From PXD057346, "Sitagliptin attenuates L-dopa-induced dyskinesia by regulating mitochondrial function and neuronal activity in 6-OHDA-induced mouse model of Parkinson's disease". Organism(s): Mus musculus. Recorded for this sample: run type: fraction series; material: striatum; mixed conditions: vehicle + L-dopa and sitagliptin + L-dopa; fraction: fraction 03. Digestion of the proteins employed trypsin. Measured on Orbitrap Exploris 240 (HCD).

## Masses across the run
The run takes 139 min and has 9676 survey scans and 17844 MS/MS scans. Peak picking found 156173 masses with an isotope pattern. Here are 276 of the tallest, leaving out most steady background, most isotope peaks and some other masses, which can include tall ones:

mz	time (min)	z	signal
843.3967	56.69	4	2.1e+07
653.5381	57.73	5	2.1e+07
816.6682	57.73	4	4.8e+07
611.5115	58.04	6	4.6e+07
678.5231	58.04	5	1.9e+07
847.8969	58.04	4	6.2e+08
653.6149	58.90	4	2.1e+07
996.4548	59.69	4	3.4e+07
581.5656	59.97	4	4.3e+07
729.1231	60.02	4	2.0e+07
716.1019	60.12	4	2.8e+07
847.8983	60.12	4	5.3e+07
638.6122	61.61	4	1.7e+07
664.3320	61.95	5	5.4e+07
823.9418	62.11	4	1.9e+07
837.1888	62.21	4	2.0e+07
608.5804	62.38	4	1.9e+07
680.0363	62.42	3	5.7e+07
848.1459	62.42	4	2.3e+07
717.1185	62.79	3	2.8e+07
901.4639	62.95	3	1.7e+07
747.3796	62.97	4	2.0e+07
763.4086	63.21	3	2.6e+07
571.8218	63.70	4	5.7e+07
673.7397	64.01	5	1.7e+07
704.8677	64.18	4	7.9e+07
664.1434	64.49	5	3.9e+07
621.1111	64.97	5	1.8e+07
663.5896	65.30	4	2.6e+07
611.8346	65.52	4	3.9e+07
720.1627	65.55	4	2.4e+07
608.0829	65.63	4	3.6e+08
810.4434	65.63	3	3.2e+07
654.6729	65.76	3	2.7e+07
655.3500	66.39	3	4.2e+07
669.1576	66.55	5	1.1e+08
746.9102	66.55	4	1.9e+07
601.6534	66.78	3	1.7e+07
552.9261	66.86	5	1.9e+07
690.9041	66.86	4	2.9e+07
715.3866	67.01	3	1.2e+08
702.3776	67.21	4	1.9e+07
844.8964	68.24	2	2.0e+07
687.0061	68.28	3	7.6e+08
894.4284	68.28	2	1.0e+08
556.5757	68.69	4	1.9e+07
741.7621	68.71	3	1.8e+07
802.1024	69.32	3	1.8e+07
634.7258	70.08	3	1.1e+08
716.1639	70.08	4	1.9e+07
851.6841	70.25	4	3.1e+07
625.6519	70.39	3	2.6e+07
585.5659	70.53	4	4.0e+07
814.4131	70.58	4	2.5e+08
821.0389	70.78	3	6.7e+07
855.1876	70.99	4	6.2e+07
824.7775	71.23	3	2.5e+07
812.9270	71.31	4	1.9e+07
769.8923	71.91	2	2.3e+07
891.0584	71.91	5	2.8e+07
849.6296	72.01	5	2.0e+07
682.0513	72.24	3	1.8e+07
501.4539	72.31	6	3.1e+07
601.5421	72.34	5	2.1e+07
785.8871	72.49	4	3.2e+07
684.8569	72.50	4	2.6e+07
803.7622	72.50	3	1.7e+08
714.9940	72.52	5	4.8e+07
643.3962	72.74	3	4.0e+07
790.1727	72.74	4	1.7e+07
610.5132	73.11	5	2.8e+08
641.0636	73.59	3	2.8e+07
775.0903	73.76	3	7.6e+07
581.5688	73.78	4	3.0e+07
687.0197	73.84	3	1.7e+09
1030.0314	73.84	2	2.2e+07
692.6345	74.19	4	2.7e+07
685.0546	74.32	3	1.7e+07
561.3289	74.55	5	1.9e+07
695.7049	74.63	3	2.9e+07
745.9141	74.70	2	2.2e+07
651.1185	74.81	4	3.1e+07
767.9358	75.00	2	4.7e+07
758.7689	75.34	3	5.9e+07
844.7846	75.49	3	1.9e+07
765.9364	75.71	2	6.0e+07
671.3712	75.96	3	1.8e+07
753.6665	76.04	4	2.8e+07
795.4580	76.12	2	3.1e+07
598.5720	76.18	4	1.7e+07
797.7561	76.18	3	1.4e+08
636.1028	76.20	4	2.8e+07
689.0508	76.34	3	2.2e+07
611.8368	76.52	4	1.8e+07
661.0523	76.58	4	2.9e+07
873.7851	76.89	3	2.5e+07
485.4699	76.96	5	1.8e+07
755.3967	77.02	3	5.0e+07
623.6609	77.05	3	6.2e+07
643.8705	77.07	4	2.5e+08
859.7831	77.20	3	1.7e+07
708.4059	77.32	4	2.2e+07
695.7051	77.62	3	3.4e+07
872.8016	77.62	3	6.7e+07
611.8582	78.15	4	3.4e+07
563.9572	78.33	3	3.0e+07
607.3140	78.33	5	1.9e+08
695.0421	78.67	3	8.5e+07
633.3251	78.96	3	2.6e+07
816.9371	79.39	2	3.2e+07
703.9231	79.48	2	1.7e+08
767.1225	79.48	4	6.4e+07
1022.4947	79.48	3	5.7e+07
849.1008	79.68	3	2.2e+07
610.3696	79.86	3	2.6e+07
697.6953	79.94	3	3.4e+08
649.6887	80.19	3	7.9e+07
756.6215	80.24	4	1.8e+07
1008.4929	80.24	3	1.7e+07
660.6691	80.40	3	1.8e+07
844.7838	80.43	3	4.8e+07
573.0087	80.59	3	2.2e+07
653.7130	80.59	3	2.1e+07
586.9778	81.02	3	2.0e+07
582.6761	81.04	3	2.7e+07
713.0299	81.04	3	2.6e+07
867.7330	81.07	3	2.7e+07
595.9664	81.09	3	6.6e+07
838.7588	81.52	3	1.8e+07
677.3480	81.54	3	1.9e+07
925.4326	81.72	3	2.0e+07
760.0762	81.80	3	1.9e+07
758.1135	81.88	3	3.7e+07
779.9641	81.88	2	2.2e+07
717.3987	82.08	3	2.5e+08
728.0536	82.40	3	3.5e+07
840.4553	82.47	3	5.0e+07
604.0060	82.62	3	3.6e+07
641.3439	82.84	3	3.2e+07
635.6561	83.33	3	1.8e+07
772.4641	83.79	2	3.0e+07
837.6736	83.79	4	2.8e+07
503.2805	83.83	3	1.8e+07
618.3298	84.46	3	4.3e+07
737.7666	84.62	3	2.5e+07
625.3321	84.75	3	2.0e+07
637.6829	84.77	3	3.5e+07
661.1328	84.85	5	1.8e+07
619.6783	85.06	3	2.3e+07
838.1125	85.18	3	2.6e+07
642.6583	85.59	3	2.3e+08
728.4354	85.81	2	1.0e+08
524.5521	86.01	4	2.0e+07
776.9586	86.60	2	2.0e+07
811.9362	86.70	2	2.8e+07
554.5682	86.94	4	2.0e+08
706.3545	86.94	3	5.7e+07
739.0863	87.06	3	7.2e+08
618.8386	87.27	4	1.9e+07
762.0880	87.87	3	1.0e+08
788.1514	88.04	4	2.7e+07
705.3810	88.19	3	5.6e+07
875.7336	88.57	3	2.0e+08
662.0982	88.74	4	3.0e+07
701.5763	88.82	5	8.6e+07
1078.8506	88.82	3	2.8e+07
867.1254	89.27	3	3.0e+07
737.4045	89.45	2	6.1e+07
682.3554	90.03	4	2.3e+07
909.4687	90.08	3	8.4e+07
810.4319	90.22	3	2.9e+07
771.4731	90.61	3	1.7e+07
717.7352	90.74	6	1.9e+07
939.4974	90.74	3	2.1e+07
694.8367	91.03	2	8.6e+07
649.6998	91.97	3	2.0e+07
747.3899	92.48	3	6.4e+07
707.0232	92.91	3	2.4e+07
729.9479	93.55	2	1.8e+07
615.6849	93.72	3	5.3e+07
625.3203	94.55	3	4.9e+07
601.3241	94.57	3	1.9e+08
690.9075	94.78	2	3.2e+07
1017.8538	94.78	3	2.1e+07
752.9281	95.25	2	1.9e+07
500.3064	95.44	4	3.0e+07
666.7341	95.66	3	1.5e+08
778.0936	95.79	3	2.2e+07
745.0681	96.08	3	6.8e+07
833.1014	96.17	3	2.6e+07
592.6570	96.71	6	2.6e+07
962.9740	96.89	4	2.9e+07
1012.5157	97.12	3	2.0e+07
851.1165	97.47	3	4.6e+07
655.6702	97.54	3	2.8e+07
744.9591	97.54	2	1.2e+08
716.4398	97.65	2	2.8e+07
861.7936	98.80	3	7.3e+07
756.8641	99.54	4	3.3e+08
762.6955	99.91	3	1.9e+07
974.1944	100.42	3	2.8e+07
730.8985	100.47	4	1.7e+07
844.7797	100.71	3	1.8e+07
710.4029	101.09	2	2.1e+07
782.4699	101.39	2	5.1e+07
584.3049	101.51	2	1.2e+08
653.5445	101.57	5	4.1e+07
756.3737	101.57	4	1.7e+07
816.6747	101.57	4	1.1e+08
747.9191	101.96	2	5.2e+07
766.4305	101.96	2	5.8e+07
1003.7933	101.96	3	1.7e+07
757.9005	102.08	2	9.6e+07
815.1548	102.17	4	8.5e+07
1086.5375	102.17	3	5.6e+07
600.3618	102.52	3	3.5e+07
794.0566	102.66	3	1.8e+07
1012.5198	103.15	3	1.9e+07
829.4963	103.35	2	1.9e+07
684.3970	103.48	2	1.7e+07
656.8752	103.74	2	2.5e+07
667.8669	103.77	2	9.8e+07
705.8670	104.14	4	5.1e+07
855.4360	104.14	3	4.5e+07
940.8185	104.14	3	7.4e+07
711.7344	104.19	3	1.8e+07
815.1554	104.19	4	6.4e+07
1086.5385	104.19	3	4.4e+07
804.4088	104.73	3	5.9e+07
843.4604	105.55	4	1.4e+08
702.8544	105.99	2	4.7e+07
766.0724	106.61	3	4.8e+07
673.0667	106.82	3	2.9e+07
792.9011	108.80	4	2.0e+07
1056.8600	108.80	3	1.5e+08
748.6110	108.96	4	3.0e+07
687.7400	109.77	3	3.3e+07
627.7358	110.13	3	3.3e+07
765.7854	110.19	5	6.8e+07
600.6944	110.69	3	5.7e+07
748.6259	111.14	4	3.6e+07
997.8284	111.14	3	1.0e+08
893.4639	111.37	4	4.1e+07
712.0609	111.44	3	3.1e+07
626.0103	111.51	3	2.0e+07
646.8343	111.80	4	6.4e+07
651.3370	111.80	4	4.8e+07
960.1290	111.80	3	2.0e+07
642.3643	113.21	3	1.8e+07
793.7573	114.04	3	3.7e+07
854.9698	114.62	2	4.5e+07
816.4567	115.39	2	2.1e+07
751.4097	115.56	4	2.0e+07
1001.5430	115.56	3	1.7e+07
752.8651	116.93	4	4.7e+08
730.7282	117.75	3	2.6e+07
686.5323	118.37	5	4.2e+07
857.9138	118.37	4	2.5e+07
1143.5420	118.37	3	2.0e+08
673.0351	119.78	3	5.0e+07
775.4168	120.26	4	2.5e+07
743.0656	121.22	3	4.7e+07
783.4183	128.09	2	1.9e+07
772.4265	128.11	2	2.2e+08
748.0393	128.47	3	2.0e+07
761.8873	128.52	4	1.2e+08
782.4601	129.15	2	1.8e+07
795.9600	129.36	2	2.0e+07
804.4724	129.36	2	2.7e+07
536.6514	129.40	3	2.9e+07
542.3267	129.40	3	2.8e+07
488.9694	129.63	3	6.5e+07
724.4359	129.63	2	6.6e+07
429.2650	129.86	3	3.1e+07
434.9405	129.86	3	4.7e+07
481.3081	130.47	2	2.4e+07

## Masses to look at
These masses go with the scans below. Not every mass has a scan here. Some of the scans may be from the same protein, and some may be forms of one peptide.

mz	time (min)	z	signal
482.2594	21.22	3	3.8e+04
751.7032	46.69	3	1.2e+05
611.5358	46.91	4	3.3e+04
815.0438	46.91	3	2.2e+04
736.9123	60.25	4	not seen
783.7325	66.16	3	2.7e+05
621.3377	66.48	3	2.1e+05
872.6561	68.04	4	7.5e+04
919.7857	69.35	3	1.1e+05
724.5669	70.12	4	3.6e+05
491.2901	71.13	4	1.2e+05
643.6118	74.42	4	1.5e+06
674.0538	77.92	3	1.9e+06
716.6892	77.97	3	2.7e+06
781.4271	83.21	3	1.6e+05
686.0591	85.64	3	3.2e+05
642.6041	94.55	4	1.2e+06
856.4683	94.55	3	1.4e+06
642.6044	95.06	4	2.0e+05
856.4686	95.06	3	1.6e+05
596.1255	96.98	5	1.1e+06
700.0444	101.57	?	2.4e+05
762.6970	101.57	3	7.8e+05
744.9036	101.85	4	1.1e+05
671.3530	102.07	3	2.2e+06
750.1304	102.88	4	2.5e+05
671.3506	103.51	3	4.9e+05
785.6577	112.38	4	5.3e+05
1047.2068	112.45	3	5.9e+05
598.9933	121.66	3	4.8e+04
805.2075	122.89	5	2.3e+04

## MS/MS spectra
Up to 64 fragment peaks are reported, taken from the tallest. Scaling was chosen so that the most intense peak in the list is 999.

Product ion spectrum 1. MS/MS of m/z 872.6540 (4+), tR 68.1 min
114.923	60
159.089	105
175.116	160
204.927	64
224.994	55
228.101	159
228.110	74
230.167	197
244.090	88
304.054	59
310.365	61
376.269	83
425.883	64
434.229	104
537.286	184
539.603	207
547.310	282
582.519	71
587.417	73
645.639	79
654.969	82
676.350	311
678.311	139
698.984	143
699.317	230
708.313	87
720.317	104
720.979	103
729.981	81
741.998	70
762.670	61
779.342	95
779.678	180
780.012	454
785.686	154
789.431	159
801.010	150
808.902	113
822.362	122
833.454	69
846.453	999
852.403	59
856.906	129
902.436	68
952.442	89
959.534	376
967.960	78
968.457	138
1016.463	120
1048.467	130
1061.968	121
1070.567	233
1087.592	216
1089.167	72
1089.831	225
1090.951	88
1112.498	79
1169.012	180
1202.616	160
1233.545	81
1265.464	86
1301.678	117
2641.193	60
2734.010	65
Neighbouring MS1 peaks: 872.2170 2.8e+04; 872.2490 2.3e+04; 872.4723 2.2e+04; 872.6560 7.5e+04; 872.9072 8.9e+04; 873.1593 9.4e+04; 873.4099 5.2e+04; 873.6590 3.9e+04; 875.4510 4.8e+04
Proposed peptide: [+229.1629]-K[+229.1629]M[+15.9949]QC[+57.0215]DQSRGDC[+57.0215]WC[+57.0215]VDQLGLELTGTR - 90%
From: Testican-2 (Spock2, Q9ER58)
Fragment matches: 159.09 W immonium, 175.12 y1, 230.17 intact tag, 434.23 y4, 547.31 y5, 587.42 b1, 676.35 y6, 762.67 b14^3, 789.43 y7, 801.01 b15^3, 846.45 y8, 959.53 y9, 1070.57 y10-17, 1087.59 y10, 1202.62 y11, 1233.55 y21^2, 1301.68 y12

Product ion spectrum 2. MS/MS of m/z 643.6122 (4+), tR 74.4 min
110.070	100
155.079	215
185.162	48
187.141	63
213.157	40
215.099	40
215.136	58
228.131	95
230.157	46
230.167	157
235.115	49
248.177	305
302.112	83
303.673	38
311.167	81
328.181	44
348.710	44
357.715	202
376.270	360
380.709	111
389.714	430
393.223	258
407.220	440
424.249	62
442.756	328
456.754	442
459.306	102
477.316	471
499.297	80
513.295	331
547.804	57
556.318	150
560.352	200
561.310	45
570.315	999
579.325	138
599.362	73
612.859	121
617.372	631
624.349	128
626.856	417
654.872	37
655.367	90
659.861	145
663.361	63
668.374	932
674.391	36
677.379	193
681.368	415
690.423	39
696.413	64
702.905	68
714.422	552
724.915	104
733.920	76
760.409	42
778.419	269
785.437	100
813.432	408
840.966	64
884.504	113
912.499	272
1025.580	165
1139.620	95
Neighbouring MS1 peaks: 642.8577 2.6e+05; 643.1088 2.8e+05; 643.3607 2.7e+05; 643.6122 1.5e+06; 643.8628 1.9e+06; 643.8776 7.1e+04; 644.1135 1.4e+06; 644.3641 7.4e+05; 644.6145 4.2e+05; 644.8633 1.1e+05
Proposed peptide: [+229.1629]-VYSPHVLNLTLVDLPGM[+15.9949]TK[+229.1629] - 98%
From: Dynamin-1 (Dnm1, P39053)
Fragment matches: 110.07 H immonium, 155.08 int. PG, 185.16 int. VL-28, 187.14 int. LT-28, 213.16 int. VL, 215.10 int. VD, 215.14 int. LT, 228.13 int. LN, 230.16 y2-18^2, 230.17 intact tag, 235.12 int. PH, 302.11 int. PGM[+15.9949], 303.67 y3-18^2, 328.18 int. LVD, 357.72 y5-64^2, 376.27 y1, 380.71 y5-18^2, 389.71 y5^2, 407.22 b5^2, 456.75 b6^2, 459.31 y2-18, 477.32 y2, 513.30 b7^2, 560.35 y3-64, 561.31 b8-18^2, 570.32 b8^2, 579.33 b3, 617.37 y4-64, 624.35 y3, 626.86 b9^2, 663.36 y4-18, 668.37 b10-18^2, 674.39 int. PHVLNL, 677.38 b10^2, 681.37 y4, 714.42 y5-64, 724.92 b11-18^2, 733.92 b11^2, 760.41 y5-18, 778.42 y5, 785.44 a5, 813.43 b5, 840.97 b13^2, 884.50 a6, 912.50 b6, 1025.58 b7, 1139.62 b8

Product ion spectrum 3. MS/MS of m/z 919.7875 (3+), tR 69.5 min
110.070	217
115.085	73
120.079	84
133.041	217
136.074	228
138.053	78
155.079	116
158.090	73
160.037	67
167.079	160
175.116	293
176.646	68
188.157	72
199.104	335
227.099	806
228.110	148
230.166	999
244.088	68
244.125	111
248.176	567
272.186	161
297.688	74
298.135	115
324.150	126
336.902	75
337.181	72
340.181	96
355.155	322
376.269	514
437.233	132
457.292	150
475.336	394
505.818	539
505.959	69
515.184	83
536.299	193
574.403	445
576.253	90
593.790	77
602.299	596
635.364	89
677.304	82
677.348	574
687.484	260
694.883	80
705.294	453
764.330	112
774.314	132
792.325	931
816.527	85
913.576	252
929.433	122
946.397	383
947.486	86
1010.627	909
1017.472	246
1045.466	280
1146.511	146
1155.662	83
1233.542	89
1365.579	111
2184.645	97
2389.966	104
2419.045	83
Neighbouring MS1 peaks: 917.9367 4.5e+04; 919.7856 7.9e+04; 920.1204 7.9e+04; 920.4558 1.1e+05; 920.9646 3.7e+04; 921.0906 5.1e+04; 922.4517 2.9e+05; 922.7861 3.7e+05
Proposed peptide: [+229.1629]-DC[+57.0215]AESPGVTSC[+57.0215]PEQPPEIVVK[+229.1629] - 99%
From: Microtubule-associated protein (Map4, A0A0G2JFH2)
Fragment matches: 133.04 C(cam) immonium, 155.08 int. PG, 199.10 int. PE-28, 227.10 int. PE, 230.17 intact tag, 324.15 int. PPE, 340.18 int. PEI, 355.16 int. PEQ, 376.27 y1, 437.23 int. PPEI, 457.29 y6^2, 475.34 y2, 505.82 y7^2, 515.18 int. C[+57.0215]PEQ, 536.30 int. PPEIV, 574.40 y3, 576.25 b3, 635.36 int. PPEIVV, 677.30 a4, 687.48 y4, 705.29 b4, 764.33 a5, 774.31 b5-18, 792.33 b5, 816.53 y5, 913.58 y6, 946.40 b7, 1010.63 y7, 1017.47 a8, 1045.47 b8, 1146.51 b9, 1233.54 b10

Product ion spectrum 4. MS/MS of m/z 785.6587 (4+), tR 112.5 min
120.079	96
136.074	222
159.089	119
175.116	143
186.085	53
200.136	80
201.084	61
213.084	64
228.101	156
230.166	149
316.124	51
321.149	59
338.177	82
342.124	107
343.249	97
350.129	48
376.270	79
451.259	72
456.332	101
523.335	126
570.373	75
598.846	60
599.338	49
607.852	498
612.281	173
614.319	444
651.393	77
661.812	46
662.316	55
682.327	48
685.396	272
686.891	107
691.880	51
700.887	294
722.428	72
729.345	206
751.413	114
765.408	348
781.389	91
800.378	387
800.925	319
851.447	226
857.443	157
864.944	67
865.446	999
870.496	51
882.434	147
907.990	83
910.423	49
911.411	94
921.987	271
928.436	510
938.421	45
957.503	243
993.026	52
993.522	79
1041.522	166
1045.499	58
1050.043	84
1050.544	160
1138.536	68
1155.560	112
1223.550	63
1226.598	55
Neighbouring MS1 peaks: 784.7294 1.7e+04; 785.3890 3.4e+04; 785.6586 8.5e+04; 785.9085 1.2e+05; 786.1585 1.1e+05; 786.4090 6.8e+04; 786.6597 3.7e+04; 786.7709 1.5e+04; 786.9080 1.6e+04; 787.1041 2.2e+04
Proposed peptide: [+229.1629]-LLNN[+0.9840]GDK[+229.1629]WEAEIAANIQADYLYR - 98%
From: NADH dehydrogenase [ubiquinone] iron-sulfur protein 8, mitochondrial (Ndufs8, Q8K3J1)
Fragment matches: 136.07 Y immonium, 159.09 W immonium, 175.12 y1, 186.09 int. AN, 201.08 int. EA, 230.17 intact tag, 316.12 int. WE, 321.15 y2-17, 338.18 y2, 343.25 b1, 350.13 int. ADY, 451.26 y3, 456.33 b2, 570.37 b3, 598.85 b7-18^2, 599.34 b7-17^2, 607.85 b7^2, 614.32 y4, 685.40 b4, 691.88 b8-18^2, 700.89 b8^2, 729.35 y5, 765.41 b9^2, 800.38 y6, 800.93 b10^2, 857.44 b6, 865.45 b11^2, 910.42 y7-18, 911.41 y7-17, 921.99 b12^2, 928.44 y7, 957.50 b13^2, 993.03 b14^2, 993.52 b14^2 iso1, 1041.52 y8, 1050.04 b15^2, 1050.54 b15^2 iso1, 1138.54 y9-17, 1155.56 y9, 1226.60 y10

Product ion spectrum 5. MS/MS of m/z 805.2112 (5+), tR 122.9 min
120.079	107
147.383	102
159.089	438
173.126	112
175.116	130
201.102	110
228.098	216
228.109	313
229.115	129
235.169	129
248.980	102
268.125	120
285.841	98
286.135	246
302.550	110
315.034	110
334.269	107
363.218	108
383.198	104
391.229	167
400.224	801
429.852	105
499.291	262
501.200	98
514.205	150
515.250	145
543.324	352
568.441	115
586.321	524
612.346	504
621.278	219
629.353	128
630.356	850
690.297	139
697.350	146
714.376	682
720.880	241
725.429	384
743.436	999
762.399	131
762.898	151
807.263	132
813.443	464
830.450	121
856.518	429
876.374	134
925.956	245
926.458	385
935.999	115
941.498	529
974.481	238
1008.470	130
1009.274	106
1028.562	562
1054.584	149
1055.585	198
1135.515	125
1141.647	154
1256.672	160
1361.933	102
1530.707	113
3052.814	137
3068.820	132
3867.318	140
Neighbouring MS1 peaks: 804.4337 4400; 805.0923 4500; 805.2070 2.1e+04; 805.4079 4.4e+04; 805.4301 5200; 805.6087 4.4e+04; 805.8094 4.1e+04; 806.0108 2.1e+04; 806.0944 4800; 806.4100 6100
Proposed peptide: [+229.1629]-EALSIIGDINTTTVSTPMPPPVDDSWLQVQSVPAGR with an M+1 precursor - 65%; else [+229.1629]-EALSIIGDIN[+0.9840]TTTVSTPMPPPVDDSWLQVQSVPAGR - 25%
From: Dynamin-1 (Dnm1, P39053)
Fragment matches under the best match: 159.09 W immonium, 175.12 y1, 229.12 int. DI, 286.14 int. IGD, 383.20 y4-17, 391.23 int. PPPV, 400.22 y4, 499.29 y5, 514.21 int. PVDDS, 515.25 int. SWLQ, 543.32 b3, 586.32 y6, 612.35 b4-18, 621.28 int. PPPVDD, 630.36 b4, 697.35 y7-17, 714.38 y7, 725.43 b5-18, 743.44 b5, 813.44 y8, 856.52 b6, 925.96 y17^2, 926.46 y17^2 iso1, 941.50 y9, 974.48 y18^2, 1028.56 b8, 1054.58 y10, 1055.59 y10 iso1, 1141.65 b9

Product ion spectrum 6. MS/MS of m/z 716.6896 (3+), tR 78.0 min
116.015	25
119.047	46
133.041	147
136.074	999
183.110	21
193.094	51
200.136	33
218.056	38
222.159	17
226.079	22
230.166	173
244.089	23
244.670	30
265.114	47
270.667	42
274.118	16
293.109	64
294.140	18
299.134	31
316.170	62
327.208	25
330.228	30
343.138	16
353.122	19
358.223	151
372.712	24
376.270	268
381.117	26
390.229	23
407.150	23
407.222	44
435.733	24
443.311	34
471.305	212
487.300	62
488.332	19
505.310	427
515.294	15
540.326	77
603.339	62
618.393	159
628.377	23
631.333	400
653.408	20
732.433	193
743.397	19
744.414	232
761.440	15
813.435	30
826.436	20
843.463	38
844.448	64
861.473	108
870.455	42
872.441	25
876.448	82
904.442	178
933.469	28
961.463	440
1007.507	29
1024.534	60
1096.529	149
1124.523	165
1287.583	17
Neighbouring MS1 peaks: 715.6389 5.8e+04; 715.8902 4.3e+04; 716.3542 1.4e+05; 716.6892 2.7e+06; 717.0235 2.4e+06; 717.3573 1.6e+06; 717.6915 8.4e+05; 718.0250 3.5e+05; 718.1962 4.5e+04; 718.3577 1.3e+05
Proposed peptide: [+229.1629]-QIC[+57.0215]LC[+57.0215]GYYENLEK[+229.1629] - 99%
From: Rap guanine nucleotide exchange factor 4 (Rapgef4, Q9EQZ6)
Fragment matches: 133.04 C(cam) immonium, 136.07 Y immonium, 218.06 int. C[+57.0215]G, 226.08 int. EN-18, 230.17 intact tag, 244.09 int. EN, 265.11 int. YE-28, 274.12 int. IC[+57.0215], 293.11 int. YE, 330.23 a1, 358.22 b1, 376.27 y1, 381.12 int. C[+57.0215]GY, 407.15 int. YEN, 443.31 a2, 471.31 b2, 487.30 y2-18, 505.31 y2, 603.34 a3, 618.39 y3, 631.33 b3, 732.43 y4, 744.41 b4, 843.46 y5-18, 844.45 y5-17, 861.47 y5, 876.45 a5, 904.44 b5, 933.47 a6, 961.46 b6, 1007.51 y6-17, 1024.53 y6, 1096.53 a7, 1124.52 b7, 1287.58 b8

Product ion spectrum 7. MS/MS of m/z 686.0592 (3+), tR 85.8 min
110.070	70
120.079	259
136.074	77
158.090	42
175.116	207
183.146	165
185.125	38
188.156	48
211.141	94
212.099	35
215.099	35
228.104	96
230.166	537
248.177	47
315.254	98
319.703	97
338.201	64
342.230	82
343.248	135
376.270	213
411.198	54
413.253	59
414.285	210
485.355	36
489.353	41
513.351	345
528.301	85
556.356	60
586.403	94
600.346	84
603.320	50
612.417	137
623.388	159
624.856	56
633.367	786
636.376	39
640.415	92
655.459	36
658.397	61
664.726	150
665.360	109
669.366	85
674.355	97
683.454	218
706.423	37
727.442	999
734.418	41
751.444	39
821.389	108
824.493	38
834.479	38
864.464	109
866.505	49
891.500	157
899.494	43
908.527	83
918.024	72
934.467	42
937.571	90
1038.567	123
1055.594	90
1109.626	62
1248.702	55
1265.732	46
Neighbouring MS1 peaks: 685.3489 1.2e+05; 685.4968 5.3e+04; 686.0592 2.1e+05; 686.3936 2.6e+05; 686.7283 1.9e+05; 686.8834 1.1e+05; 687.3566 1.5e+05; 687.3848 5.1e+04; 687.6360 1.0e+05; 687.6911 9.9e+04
Proposed peptide: [+229.1629]-LAVVDPLFGM[+15.9949]QPIRVR - 99%
From: Asparagine synthetase [glutamine-hydrolyzing] (Asns, Q61024)
Fragment matches: 120.08 F immonium, 158.09 y1-17, 175.12 y1, 230.17 intact tag, 315.25 a1, 343.25 b1, 413.25 y3-17, 414.29 b2, 485.36 a3, 513.35 b3, 612.42 b4, 623.39 y5-17, 633.37 y11-64^2, 640.42 y5, 664.73 precursor-64^3, 665.36 y11^2, 727.44 b5, 751.44 y6-17, 824.49 b6, 908.53 y8-64, 937.57 b7, 1055.59 y9-64, 1265.73 y11-64

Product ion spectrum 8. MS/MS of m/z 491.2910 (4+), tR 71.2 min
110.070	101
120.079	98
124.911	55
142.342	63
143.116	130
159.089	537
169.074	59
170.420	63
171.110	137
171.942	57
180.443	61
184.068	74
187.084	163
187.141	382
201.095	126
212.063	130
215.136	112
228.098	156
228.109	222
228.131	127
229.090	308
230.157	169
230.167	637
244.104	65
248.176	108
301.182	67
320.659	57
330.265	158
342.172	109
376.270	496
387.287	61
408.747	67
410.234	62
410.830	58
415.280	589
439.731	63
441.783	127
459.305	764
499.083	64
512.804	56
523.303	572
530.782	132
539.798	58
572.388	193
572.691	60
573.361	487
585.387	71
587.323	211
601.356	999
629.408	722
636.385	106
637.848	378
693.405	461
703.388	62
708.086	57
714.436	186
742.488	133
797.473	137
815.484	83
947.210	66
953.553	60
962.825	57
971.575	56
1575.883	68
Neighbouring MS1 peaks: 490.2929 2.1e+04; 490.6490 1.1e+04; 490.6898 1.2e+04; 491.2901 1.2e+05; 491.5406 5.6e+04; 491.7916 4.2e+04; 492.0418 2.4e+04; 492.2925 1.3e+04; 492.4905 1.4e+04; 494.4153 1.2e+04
Proposed peptide: K[+229.1629]GWLTINNIGIM[+15.9949]K[+229.1629] - 95%
From: Dynamin-1 (Dnm1, P39053)
Fragment matches: 143.12 int. IG-28, 159.09 W immonium, 171.11 int. IG, 187.14 int. LT-28, 201.10 int. NN-28, 215.14 int. LT, 228.13 int. IN, 229.09 int. NN, 230.17 intact tag, 244.10 int. GW, 301.18 b3^2, 330.27 a1, 342.17 int. INN, 376.27 y1, 387.29 a2, 415.28 b2, 459.31 y2-64, 512.80 b7-18^2, 523.30 y2, 572.39 y3-64, 573.36 a3, 601.36 b3, 629.41 y4-64, 636.39 y3, 693.41 y4, 714.44 b4, 742.49 y5-64, 797.47 b5-18, 815.48 b5

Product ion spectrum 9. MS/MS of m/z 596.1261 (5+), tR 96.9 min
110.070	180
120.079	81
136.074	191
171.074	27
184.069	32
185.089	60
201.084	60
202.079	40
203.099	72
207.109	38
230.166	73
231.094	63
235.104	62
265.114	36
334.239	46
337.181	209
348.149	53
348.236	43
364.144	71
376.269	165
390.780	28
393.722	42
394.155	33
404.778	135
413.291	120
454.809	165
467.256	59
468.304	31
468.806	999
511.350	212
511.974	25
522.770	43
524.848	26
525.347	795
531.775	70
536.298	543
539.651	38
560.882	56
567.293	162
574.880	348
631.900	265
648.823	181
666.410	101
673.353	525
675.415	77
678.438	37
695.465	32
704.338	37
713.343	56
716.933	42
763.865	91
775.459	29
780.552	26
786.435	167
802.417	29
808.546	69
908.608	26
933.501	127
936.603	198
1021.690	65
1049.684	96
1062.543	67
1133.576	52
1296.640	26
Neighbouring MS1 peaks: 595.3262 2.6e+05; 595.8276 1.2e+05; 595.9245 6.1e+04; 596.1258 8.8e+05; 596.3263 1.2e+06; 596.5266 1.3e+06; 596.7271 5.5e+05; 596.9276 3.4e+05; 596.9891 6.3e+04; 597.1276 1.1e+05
Proposed peptide: [+229.1629]-RPLVLQLVNSTTEYAEFLHC[+57.0215]K[+229.1629] - 99%
From: Dynamin-1 (Dnm1, P39053)
Fragment matches: 110.07 H immonium, 120.08 F immonium, 136.07 Y immonium, 184.07 int. NS-18, 185.09 int. TT-18, 201.08 int. AE, 202.08 int. NS, 203.10 int. TT, 207.11 int. YA-28, 230.17 intact tag, 231.09 int. TE, 235.10 int. YA, 337.18 y3^2, 348.15 int. AEF, 348.24 b4^2, 364.14 int. EYA, 376.27 y1, 393.72 y4^2, 394.16 int. TEY, 404.78 b5^2, 467.26 y5^2, 468.81 b6^2, 522.77 y6-18^2, 525.35 b7^2, 531.78 y6^2, 536.30 y2, 567.29 y7^2, 574.88 b8^2, 631.90 b9^2, 648.82 y8^2, 666.41 b10-18^2, 673.35 y3, 675.42 b10^2, 678.44 b4-17, 695.47 b4, 704.34 y9-18^2, 713.34 y9^2, 716.93 b11-18^2, 763.87 y10^2, 780.55 a5, 786.44 y4, 808.55 b5, 908.61 a6, 933.50 y5, 936.60 b6, 1021.69 a7, 1049.68 b7, 1062.54 y6, 1133.58 y7, 1296.64 y8

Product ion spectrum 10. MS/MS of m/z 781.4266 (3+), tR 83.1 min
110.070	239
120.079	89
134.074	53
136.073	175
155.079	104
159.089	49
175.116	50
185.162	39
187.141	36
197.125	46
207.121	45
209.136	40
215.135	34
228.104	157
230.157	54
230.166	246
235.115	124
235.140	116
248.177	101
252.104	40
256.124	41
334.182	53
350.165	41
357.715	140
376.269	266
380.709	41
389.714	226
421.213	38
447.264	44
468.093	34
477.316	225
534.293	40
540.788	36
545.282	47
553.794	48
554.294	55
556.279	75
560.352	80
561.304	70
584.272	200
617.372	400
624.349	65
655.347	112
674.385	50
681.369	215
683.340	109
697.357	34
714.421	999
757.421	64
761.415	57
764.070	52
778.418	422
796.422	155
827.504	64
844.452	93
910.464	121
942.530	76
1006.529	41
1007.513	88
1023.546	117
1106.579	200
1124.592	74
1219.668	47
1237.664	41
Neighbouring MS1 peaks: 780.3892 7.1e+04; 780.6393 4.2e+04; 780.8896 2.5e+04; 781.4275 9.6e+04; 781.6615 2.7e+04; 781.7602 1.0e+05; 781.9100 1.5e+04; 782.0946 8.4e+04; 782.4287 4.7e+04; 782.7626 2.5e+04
Compared with scan 2, the neutral mass is about 229.16 Da lighter. Shared peaks include scan 2's y1, y2, y3, y4, y5 and y5^2. Moved by the same mass: that scan's b3 to 350.17, b5 to 584.27, b6 to 683.34, b7 to 796.42, b8 to 910.46.
Proposed peptide: VYSPHVLNLTLVDLPGM[+15.9949]TK[+229.1629] - 99%
From: Dynamin-1 (Dnm1, P39053)
Fragment matches: 110.07 H immonium, 136.07 Y immonium, 155.08 int. PG, 187.14 int. LT-28, 197.13 int. LT-18, 207.12 int. PH-28, 215.14 int. LT, 230.16 y2-18^2, 230.17 intact tag, 235.12 int. PH, 235.14 a2, 334.18 int. PHV, 350.17 b3, 357.72 y5-64^2, 376.27 y1, 380.71 y5-18^2, 389.71 y5^2, 421.21 int. SPHV, 447.26 int. PHVL, 477.32 y2, 553.79 b10-18^2, 554.29 b10-18^2 iso1, 556.28 a5, 560.35 y3-64, 561.30 int. PHVLN, 584.27 b5, 617.37 y4-64, 624.35 y3, 655.35 a6, 674.39 int. PHVLNL, 681.37 y4, 683.34 b6, 714.42 y5-64, 778.42 y5, 796.42 b7, 827.50 y6-64, 910.46 b8, 942.53 y7-64, 1006.53 y7, 1023.55 b9, 1106.58 b10-18, 1124.59 b10, 1219.67 b11-18, 1237.66 b11

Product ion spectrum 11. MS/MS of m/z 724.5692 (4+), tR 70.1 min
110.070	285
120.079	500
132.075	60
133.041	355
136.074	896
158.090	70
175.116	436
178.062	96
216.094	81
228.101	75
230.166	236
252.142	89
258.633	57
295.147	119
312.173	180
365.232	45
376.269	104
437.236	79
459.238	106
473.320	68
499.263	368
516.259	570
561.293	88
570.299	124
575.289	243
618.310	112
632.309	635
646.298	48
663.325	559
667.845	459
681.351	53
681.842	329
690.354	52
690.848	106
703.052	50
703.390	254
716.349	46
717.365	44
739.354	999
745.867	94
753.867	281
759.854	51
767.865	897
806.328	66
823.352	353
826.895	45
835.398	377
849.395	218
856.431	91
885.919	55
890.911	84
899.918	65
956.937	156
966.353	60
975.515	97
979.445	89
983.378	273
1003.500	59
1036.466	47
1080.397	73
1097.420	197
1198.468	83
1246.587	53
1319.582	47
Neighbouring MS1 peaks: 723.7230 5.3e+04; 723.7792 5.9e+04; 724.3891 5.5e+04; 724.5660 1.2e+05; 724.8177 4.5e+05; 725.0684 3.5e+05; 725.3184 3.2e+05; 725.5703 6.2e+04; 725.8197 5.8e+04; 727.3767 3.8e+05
Proposed peptide: [+229.1629]-GPDAFRFENVN[+0.9840]GYTNC[+57.0215]C[+57.0215]FGFHR - 99%
From: Asparagine synthetase [glutamine-hydrolyzing] (Asns, Q61024)
Fragment matches: 110.07 H immonium, 120.08 F immonium, 133.04 C(cam) immonium, 136.07 Y immonium, 158.09 y1-17, 175.12 y1, 216.09 int. TN, 230.17 intact tag, 258.63 y4^2, 295.15 y2-17, 312.17 y2, 437.24 b6^2, 459.24 y3, 499.26 b3, 516.26 y4, 570.30 b4, 575.29 b8^2, 632.31 b9^2, 646.30 y5-17, 663.33 y5, 681.84 b10^2, 717.37 b5, 739.35 b11^2, 767.87 b12^2, 806.33 y6-17, 823.35 y6, 849.40 b13^2, 856.43 b6-17, 890.91 b14-18^2, 899.92 b14^2, 956.94 b15^2, 966.35 y7-17, 983.38 y7, 1003.50 b7-17, 1080.40 y8-17, 1097.42 y8, 1198.47 y9, 1246.59 b9-17

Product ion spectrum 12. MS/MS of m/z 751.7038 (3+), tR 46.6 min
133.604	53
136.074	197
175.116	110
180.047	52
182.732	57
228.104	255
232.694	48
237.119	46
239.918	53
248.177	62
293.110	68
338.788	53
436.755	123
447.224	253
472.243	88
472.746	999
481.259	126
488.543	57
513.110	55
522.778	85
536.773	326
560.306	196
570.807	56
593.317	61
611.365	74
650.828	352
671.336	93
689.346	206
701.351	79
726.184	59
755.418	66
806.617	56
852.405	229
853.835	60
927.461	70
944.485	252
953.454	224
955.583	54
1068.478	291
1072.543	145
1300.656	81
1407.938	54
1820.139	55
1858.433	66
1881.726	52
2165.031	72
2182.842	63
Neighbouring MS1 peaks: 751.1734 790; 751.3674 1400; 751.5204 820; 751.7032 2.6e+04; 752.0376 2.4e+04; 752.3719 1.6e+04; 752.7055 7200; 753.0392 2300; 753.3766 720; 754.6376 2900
Proposed peptide: [+229.1629]-RIEGSGDQIDTYELSGGAR - 99%
From: Dynamin-1 (Dnm1, P39053)
Fragment matches: 136.07 Y immonium, 175.12 y1, 293.11 int. YE, 447.22 y5, 472.75 b7^2, 536.77 b8^2, 560.31 y6, 593.32 b9^2, 611.37 b3-17, 650.83 b10^2, 671.34 y7-18, 689.35 y7, 701.35 b11^2, 755.42 b5-17, 852.41 y8, 927.46 b7-17, 944.49 b7, 953.45 y9, 1068.48 y10, 1072.54 b8, 1300.66 b10

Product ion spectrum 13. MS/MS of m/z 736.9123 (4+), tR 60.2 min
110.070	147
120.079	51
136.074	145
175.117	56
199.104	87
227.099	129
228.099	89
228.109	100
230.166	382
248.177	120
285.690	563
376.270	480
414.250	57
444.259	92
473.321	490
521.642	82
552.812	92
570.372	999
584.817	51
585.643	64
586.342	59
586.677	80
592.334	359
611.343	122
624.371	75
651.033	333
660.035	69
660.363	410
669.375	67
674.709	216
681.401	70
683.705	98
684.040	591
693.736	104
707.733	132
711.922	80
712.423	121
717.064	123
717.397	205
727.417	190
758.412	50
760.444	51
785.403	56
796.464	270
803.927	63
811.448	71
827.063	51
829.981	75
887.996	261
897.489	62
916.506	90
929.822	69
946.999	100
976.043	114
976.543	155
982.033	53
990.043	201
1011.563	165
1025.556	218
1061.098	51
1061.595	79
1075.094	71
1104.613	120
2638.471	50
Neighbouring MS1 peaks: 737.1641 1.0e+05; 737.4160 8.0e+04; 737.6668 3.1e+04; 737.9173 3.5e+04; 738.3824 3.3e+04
Proposed peptide: [+229.1629]-VDSK[+229.1629]TDK[+229.1629]TPDGFAVPEPPK[+229.1629] - 99%
From: ATP-dependent RNA helicase DDX42 (Ddx42, Q810A7)
Fragment matches: 120.08 F immonium, 199.10 int. TP, 227.10 int. PE, 230.17 intact tag, 285.69 y3^2, 376.27 y1, 444.26 b2, 473.32 y2, 521.64 b8^3, 552.81 b6^2, 570.37 y3, 592.33 b10^3, 611.34 b11^3, 660.36 b12^3, 681.40 y4-18, 684.04 b13^3, 717.06 b14^3, 717.40 b14^3 iso1, 796.46 y5, 888.00 b10^2, 916.51 b11^2, 990.04 b12^2, 1025.56 b13^2, 1075.09 b14^2, 1104.61 b6

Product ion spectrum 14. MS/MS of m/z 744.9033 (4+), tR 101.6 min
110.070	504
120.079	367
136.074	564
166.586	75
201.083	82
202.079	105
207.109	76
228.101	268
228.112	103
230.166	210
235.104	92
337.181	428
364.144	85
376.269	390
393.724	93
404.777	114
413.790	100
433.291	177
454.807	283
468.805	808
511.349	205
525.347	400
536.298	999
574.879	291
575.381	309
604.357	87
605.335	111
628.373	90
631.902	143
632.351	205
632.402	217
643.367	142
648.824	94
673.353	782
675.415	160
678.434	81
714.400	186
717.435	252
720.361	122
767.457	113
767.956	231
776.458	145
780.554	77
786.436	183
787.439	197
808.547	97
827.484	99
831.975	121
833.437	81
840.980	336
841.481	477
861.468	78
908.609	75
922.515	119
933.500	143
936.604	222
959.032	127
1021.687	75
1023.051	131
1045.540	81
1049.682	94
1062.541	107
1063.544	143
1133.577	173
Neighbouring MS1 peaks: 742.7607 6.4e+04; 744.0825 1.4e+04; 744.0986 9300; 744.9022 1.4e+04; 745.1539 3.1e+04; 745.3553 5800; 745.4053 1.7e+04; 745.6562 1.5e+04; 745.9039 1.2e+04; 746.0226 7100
Same neutral mass as scan 9, in a different charge state, but 5 min later. Shared peaks include scan 9's y3, y3^2, y4, y4^2, y5, y6, y7 and y8^2.
Proposed peptide: [+229.1629]-RPLVLQLVNSTTEYAEFLHC[+57.0215]K[+229.1629] - 99%
From: Dynamin-1 (Dnm1, P39053)
Fragment matches: 110.07 H immonium, 120.08 F immonium, 136.07 Y immonium, 201.08 int. AE, 202.08 int. NS, 207.11 int. YA-28, 230.17 intact tag, 235.10 int. YA, 337.18 y3^2, 364.14 int. EYA, 376.27 y1, 393.72 y4^2, 404.78 b5^2, 468.81 b6^2, 525.35 b7^2, 536.30 y2, 574.88 b8^2, 575.38 b8^2 iso1, 631.90 b9^2, 632.40 b9^2 iso1, 648.82 y8^2, 673.35 y3, 675.42 b10^2, 678.43 b4-17, 767.46 b12-18^2, 776.46 b12^2, 780.55 a5, 786.44 y4, 808.55 b5, 831.98 b13-18^2, 840.98 b13^2, 841.48 b13^2 iso1, 908.61 a6, 922.52 b14^2, 933.50 y5, 936.60 b6, 1021.69 a7, 1049.68 b7, 1062.54 y6, 1133.58 y7

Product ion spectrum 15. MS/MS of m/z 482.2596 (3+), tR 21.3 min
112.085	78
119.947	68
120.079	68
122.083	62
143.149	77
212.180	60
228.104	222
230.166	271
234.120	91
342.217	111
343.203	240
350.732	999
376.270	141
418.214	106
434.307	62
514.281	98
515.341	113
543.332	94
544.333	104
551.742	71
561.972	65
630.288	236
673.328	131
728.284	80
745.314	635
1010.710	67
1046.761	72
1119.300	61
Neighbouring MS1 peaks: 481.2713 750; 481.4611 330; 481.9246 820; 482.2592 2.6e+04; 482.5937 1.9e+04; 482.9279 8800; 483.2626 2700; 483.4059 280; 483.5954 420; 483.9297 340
Proposed peptide: NFRPDDPARK[+229.1629] - 80%
From: Dynamin-1 (Dnm1, P39053), if the peptide is right
Fragment matches: 112.09 R-17 immonium, 120.08 F immonium, 230.17 intact tag, 234.12 a2, 342.22 y4-17^2, 350.73 y4^2, 376.27 y1, 418.21 b3, 514.28 y7^2, 515.34 y2-17, 630.29 b5, 728.28 b6-17, 745.31 b6

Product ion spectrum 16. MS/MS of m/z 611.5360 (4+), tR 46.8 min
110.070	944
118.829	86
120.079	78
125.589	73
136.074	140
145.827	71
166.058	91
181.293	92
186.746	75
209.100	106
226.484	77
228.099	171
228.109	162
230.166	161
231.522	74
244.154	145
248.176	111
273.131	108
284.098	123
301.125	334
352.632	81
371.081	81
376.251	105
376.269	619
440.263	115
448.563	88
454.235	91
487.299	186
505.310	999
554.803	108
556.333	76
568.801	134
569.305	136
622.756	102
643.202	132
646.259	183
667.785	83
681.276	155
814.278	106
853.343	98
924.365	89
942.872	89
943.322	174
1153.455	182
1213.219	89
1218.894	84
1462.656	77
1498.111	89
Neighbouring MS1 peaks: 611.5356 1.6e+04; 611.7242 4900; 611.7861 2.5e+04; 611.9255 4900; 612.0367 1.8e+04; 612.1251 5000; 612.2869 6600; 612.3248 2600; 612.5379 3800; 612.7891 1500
Proposed peptide: YHHC[+57.0215]TDEPLHAIYDSVEK[+229.1629] - 90%
From: Asparagine synthetase [glutamine-hydrolyzing] (Asns, Q61024)
Fragment matches: 110.07 H immonium, 136.07 Y immonium, 209.10 int. HA, 230.17 intact tag, 244.15 y2-18^2, 273.13 a2, 301.13 b2, 376.27 y1, 487.30 y2-18, 505.31 y2, 568.80 y8-17^2, 569.31 y8-17^2 iso1, 681.28 b11^2, 814.28 b6, 943.32 b7, 1153.46 b9

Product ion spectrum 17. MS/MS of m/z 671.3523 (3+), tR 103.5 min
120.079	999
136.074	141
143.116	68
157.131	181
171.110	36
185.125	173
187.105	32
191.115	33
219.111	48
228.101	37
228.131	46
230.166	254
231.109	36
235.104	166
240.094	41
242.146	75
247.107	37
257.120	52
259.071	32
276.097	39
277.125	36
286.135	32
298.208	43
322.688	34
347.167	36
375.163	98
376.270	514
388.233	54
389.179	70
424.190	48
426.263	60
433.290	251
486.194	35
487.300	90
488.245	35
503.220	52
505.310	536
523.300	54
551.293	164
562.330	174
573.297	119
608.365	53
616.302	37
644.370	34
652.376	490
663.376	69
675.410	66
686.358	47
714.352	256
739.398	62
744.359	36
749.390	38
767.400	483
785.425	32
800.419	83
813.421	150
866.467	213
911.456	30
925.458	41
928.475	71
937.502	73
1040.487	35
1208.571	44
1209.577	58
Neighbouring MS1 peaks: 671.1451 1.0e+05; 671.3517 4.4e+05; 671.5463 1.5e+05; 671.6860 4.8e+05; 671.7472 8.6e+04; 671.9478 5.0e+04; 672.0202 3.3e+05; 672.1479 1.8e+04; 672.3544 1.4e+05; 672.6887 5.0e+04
Proposed peptide: ALLQM[+15.9949]VQQFAVDFEK[+229.1629] - 99%
From: Dynamin-1 (Dnm1, P39053) (or a close relative)
Fragment matches: 120.08 F immonium, 143.12 int. AV-28, 157.13 a2, 171.11 int. AV, 185.13 b2, 219.11 int. M[+15.9949]V-28, 228.13 int. VQ, 230.17 intact tag, 242.15 int. LQ, 247.11 int. M[+15.9949]V, 257.12 int. QQ, 276.10 int. QM[+15.9949], 286.14 int. AVD, 298.21 b3, 347.17 int. QFA, 375.16 int. QM[+15.9949]V, 376.27 y1, 389.18 int. LQM[+15.9949], 426.26 b4, 487.30 y2-18, 488.25 int. LQM[+15.9949]V, 503.22 int. QM[+15.9949]VQ, 505.31 y2, 573.30 b5, 608.37 b6-64, 652.38 y3, 749.39 y4-18, 767.40 y4, 800.42 b7, 866.47 y5, 911.46 b8-17, 928.48 b8, 937.50 y6

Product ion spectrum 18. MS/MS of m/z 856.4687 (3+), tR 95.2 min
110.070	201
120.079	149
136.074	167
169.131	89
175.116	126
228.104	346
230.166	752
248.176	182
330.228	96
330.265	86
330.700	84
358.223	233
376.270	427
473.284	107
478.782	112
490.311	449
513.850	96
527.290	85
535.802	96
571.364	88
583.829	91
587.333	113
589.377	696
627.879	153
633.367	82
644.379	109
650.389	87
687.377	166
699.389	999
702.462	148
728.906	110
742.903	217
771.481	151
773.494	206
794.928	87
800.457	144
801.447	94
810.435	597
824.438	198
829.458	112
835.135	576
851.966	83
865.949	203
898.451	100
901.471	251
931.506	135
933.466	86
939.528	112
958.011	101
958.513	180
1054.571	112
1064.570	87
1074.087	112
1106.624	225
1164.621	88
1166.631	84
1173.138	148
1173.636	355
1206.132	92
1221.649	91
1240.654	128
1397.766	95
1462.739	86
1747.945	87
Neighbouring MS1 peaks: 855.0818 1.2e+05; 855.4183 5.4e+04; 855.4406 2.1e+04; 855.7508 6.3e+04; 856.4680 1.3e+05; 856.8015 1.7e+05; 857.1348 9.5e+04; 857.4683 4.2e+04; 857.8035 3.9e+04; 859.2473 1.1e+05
Proposed peptide: [+229.1629]-QVETIRNLVDSYM[+15.9949]AIVNK[+229.1629] - 99%
From: Dynamin-1 (Dnm1, P39053)
Fragment matches: 136.07 Y immonium, 230.17 intact tag, 330.23 a1, 358.22 b1, 376.27 y1, 473.28 y2-17, 478.78 b6^2, 490.31 y2, 527.29 b7-17^2, 535.80 b7^2, 571.36 y3-18, 583.83 b8-17^2, 589.38 y3, 633.37 b9-17^2, 687.38 b4, 699.39 b10^2, 702.46 y4, 742.90 b11^2, 773.49 y5, 800.46 b5, 824.44 b12^2, 835.14 precursor-64^3, 933.47 b14^2, 939.53 b6-17, 1106.62 y8-64, 1221.65 y9-64, 1397.77 b10

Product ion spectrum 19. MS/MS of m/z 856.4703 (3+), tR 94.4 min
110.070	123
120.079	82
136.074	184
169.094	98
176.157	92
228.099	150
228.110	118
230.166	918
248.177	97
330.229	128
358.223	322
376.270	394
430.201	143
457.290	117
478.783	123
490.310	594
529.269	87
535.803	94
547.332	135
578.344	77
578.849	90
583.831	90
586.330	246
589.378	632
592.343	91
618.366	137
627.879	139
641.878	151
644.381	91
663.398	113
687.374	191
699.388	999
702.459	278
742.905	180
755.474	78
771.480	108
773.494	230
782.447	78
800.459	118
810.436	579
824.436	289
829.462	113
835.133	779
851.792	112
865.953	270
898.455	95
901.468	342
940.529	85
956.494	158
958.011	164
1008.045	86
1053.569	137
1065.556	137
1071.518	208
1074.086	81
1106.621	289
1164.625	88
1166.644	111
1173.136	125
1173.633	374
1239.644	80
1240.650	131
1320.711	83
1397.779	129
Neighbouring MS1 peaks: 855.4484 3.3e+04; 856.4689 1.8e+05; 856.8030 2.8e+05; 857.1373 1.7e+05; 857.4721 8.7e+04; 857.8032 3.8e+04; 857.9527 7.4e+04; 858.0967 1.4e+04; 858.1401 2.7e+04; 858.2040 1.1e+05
The same precursor as scan 18. Shared peaks include that scan's b10^2, b11^2, b12^2, y1, y2, y3, y4 and y5.
Proposed peptide: [+229.1629]-QVETIRNLVDSYM[+15.9949]AIVNK[+229.1629] - 99%
From: Dynamin-1 (Dnm1, P39053)
Fragment matches: 136.07 Y immonium, 230.17 intact tag, 330.23 a1, 358.22 b1, 376.27 y1, 457.29 b2, 478.78 b6^2, 490.31 y2, 535.80 b7^2, 583.83 b8-17^2, 586.33 b3, 589.38 y3, 592.34 b8^2, 641.88 b9^2, 687.37 b4, 699.39 b10^2, 702.46 y4, 742.91 b11^2, 773.49 y5, 782.45 b5-18, 800.46 b5, 824.44 b12^2, 835.13 precursor-64^3, 1053.57 b7-17, 1106.62 y8-64, 1166.64 b8-17, 1320.71 y10-64, 1397.78 b10

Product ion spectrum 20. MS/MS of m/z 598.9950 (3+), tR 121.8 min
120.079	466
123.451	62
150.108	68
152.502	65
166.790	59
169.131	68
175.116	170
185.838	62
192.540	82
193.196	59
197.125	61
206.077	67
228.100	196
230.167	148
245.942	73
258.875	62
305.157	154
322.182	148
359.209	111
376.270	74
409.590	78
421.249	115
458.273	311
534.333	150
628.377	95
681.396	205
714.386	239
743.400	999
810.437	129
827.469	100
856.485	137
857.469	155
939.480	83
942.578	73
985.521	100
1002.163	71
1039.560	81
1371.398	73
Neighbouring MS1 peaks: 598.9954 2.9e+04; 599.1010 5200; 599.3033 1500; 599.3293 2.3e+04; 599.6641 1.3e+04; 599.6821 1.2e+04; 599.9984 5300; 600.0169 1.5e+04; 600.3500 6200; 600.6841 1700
Proposed peptide: [+229.1629]-EVLGDLEEFLVFR - 90%
From: Phospholipid-transporting ATPase ABCA3 (Abca3, Q8R420)
Fragment matches: 120.08 F immonium, 175.12 y1, 230.17 intact tag, 305.16 y2-17, 322.18 y2, 359.21 b1, 421.25 y3, 458.27 b2, 534.33 y4, 628.38 b4, 681.40 y5, 743.40 b5, 810.44 y6, 856.49 b6, 939.48 y7, 985.52 b7

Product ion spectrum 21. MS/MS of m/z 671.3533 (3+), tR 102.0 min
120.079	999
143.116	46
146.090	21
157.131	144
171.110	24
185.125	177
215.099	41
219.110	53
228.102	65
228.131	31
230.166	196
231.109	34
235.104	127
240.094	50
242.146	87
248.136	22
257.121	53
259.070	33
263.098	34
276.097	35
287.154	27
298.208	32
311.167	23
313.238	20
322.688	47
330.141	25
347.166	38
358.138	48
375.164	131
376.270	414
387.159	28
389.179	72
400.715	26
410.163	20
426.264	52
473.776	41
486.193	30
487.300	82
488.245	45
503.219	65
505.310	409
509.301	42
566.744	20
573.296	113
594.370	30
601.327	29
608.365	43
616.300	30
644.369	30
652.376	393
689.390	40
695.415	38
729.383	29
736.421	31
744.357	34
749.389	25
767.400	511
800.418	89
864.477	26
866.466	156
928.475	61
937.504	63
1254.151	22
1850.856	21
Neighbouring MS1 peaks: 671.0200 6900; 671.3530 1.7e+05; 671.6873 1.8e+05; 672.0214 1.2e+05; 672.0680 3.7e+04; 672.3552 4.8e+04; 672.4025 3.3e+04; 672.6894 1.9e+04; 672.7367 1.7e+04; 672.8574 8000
The same precursor as scan 17, but 2 min earlier. Shared peaks include scan 17's b7, b8, y1, y2, y3, y4, y5 and y6.
Proposed peptide: ALLQM[+15.9949]VQQFAVDFEK[+229.1629] - 99%
From: Dynamin-1 (Dnm1, P39053) (or a close relative)
Fragment matches: 120.08 F immonium, 143.12 int. AV-28, 157.13 a2, 171.11 int. AV, 185.13 b2, 215.10 int. VD, 219.11 int. FA, 228.13 int. VQ, 230.17 intact tag, 235.10 int. DF-28, 242.15 int. LQ, 257.12 int. QQ, 263.10 int. DF, 276.10 int. QM[+15.9949], 298.21 b3, 347.17 int. QFA, 375.16 int. QM[+15.9949]V, 376.27 y1, 389.18 int. LQM[+15.9949], 426.26 b4, 487.30 y2-18, 488.25 int. LQM[+15.9949]V, 503.22 int. QM[+15.9949]VQ, 505.31 y2, 509.30 b5-64, 573.30 b5, 608.37 b6-64, 652.38 y3, 736.42 b7-64, 749.39 y4-18, 767.40 y4, 800.42 b7, 864.48 b8-64, 866.47 y5, 928.48 b8, 937.50 y6

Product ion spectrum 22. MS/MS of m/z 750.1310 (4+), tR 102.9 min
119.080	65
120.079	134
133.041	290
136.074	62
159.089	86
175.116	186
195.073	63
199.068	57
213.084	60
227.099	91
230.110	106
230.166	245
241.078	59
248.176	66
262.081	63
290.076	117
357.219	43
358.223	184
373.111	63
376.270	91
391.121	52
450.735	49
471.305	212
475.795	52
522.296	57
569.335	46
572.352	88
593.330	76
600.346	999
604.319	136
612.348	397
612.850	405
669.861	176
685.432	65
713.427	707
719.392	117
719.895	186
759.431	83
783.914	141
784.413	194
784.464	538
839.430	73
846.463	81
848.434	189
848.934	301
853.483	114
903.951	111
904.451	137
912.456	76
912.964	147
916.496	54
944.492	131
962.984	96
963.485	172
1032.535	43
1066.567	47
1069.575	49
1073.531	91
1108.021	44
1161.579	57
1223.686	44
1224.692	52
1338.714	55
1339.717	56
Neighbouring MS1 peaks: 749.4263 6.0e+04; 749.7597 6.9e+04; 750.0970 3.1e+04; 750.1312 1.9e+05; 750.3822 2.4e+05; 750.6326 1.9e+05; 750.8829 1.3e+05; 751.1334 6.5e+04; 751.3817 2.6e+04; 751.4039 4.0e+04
Proposed peptide: [+229.1629]-QLELAC[+57.0215]ETQEEVDSWK[+229.1629]ASFLR - 99%
From: Dynamin-1 (Dnm1, P39053)
Fragment matches: 120.08 F immonium, 133.04 C(cam) immonium, 159.09 W immonium, 175.12 y1, 230.11 int. TQ, 230.17 intact tag, 262.08 int. C[+57.0215]E-28, 290.08 int. C[+57.0215]E, 358.22 b1, 373.11 int. C[+57.0215]ET-18, 391.12 int. C[+57.0215]ET, 471.31 b2, 475.80 y6^2, 522.30 y4, 572.35 a3, 593.33 y5, 600.35 b3, 612.35 y8^2, 612.85 y8^2 iso1, 669.86 y9^2, 685.43 a4, 713.43 b4, 719.39 y10^2, 719.90 y10^2 iso1, 783.91 y11^2, 784.41 y11^2 iso1, 784.46 b5, 839.43 y12-18^2, 848.43 y12^2, 848.93 y12^2 iso1, 903.95 y13-17^2, 904.45 y13-17^2 iso1, 912.46 y13^2, 912.96 y13^2 iso1, 916.50 a6, 944.49 b6, 962.98 y14^2, 963.49 y14^2 iso1, 1073.53 b7, 1223.69 y8, 1224.69 y8 iso1, 1338.71 y9, 1339.72 y9 iso1

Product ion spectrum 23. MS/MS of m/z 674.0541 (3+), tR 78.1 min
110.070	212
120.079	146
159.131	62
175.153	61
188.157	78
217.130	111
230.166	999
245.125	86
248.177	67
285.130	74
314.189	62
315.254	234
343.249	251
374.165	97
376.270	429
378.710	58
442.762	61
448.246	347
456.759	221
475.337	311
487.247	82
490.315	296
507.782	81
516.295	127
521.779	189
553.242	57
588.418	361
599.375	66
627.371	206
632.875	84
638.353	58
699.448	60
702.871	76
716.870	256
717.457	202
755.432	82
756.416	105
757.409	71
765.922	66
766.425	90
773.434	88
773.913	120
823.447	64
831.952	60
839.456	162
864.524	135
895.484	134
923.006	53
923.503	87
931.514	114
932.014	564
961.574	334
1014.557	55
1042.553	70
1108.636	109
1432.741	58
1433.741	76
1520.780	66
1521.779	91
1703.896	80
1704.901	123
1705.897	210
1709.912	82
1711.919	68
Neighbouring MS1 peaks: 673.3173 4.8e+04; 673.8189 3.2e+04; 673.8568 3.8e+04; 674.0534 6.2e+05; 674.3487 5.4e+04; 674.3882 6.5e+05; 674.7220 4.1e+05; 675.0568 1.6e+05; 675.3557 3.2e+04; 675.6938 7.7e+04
Proposed peptide: [+229.1629]-IFHERFPFELVK[+229.1629] - 50%; else [+229.1629]-IFHERFPFEIVK[+229.1629] - 50%
From: Dynamin-1 (Dnm1, P39053) (or a close relative)
Fragment matches under the best match: 110.07 H immonium, 120.08 F immonium, 217.13 int. FP-28, 230.17 intact tag, 245.13 int. FP, 285.13 int. FH, 314.19 b3^2, 315.25 a1, 343.25 b1, 374.17 int. PFE, 376.27 y1, 378.71 b4^2, 448.25 b5-17^2, 456.76 b5^2, 475.34 y2, 487.25 int. PFEL, 490.32 b2, 521.78 b6-17^2, 588.42 y3, 599.38 a3, 627.37 b3, 632.88 y8^2, 699.45 y4-18, 716.87 b9^2, 717.46 y4, 756.42 b4, 757.41 y10-17^2, 765.92 y10^2, 766.43 y10^2 iso1, 839.46 y11^2, 864.52 y5, 895.48 b5-17, 961.57 y6, 1042.55 b6-17, 1108.64 y7, 1432.74 b9, 1433.74 b9 iso1

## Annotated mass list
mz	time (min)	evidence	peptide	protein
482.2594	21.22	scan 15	NFRPDDPARK[+229.1629] (uncertain)	Dnm1, if the peptide is right
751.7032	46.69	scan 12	[+229.1629]-RIEGSGDQIDTYELSGGAR	Dnm1
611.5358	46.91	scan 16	YHHC[+57.0215]TDEPLHAIYDSVEK[+229.1629]	Asns
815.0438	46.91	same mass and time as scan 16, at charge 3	YHHC[+57.0215]TDEPLHAIYDSVEK[+229.1629]	Asns
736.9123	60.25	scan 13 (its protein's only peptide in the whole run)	[+229.1629]-VDSK[+229.1629]TDK[+229.1629]TPDGFAVPEPPK[+229.1629]	Ddx42 (rests on one peptide)
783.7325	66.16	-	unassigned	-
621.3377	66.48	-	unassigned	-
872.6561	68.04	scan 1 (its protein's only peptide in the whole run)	[+229.1629]-K[+229.1629]M[+15.9949]QC[+57.0215]DQSRGDC[+57.0215]WC[+57.0215]VDQLGLELTGTR	Spock2 (rests on one peptide)
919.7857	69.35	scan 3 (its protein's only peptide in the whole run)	[+229.1629]-DC[+57.0215]AESPGVTSC[+57.0215]PEQPPEIVVK[+229.1629]	Map4 (rests on one peptide)
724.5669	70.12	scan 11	[+229.1629]-GPDAFRFENVN[+0.9840]GYTNC[+57.0215]C[+57.0215]FGFHR	Asns
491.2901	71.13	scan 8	K[+229.1629]GWLTINNIGIM[+15.9949]K[+229.1629]	Dnm1
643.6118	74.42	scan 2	[+229.1629]-VYSPHVLNLTLVDLPGM[+15.9949]TK[+229.1629]	Dnm1
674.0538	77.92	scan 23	[+229.1629]-IFHERFPFELVK[+229.1629] (I or L uncertain)	Dnm1 (or a close relative)
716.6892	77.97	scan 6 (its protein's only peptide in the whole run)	[+229.1629]-QIC[+57.0215]LC[+57.0215]GYYENLEK[+229.1629]	Rapgef4 (rests on one peptide)
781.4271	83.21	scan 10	VYSPHVLNLTLVDLPGM[+15.9949]TK[+229.1629]	Dnm1
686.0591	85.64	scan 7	[+229.1629]-LAVVDPLFGM[+15.9949]QPIRVR	Asns
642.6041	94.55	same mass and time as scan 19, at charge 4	[+229.1629]-QVETIRNLVDSYM[+15.9949]AIVNK[+229.1629]	Dnm1
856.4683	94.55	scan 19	[+229.1629]-QVETIRNLVDSYM[+15.9949]AIVNK[+229.1629]	Dnm1
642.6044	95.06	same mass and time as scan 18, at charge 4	[+229.1629]-QVETIRNLVDSYM[+15.9949]AIVNK[+229.1629]	Dnm1
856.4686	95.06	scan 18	[+229.1629]-QVETIRNLVDSYM[+15.9949]AIVNK[+229.1629]	Dnm1
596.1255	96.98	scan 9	[+229.1629]-RPLVLQLVNSTTEYAEFLHC[+57.0215]K[+229.1629]	Dnm1
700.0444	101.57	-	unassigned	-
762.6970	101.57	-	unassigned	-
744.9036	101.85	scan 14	[+229.1629]-RPLVLQLVNSTTEYAEFLHC[+57.0215]K[+229.1629]	Dnm1
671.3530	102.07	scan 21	ALLQM[+15.9949]VQQFAVDFEK[+229.1629]	Dnm1 (or a close relative)
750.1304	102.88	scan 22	[+229.1629]-QLELAC[+57.0215]ETQEEVDSWK[+229.1629]ASFLR	Dnm1
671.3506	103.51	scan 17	ALLQM[+15.9949]VQQFAVDFEK[+229.1629]	Dnm1 (or a close relative)
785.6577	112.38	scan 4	[+229.1629]-LLNN[+0.9840]GDK[+229.1629]WEAEIAANIQADYLYR	Ndufs8
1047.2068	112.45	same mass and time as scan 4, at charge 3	[+229.1629]-LLNN[+0.9840]GDK[+229.1629]WEAEIAANIQADYLYR	Ndufs8
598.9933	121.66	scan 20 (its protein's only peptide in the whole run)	[+229.1629]-EVLGDLEEFLVFR	Abca3 (rests on one peptide)
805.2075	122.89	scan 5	[+229.1629]-EALSIIGDINTTTVSTPMPPPVDDSWLQVQSVPAGR with an M+1 precursor (uncertain)	Dnm1

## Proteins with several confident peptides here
- Scans 2, 5, 8, 9, 10, 12, 14, 17, 18, 19, 21, 22 and 23: 9 peptides of Dynamin-1 (Dnm1, P39053). These scans cover residues 67-87, 124-142, 328-361, 365-376, 523-535, 602-622, 658-675 and 737-772 of its 867 residues. 2 of the peptides could also come from a close relative. Scan 15 may belong here too.
- Scans 7, 11 and 16: 3 peptides of Asparagine synthetase [glutamine-hydrolyzing] (Asns, Q61024). These scans cover residues 28-65 and 204-221 of its 561 residues.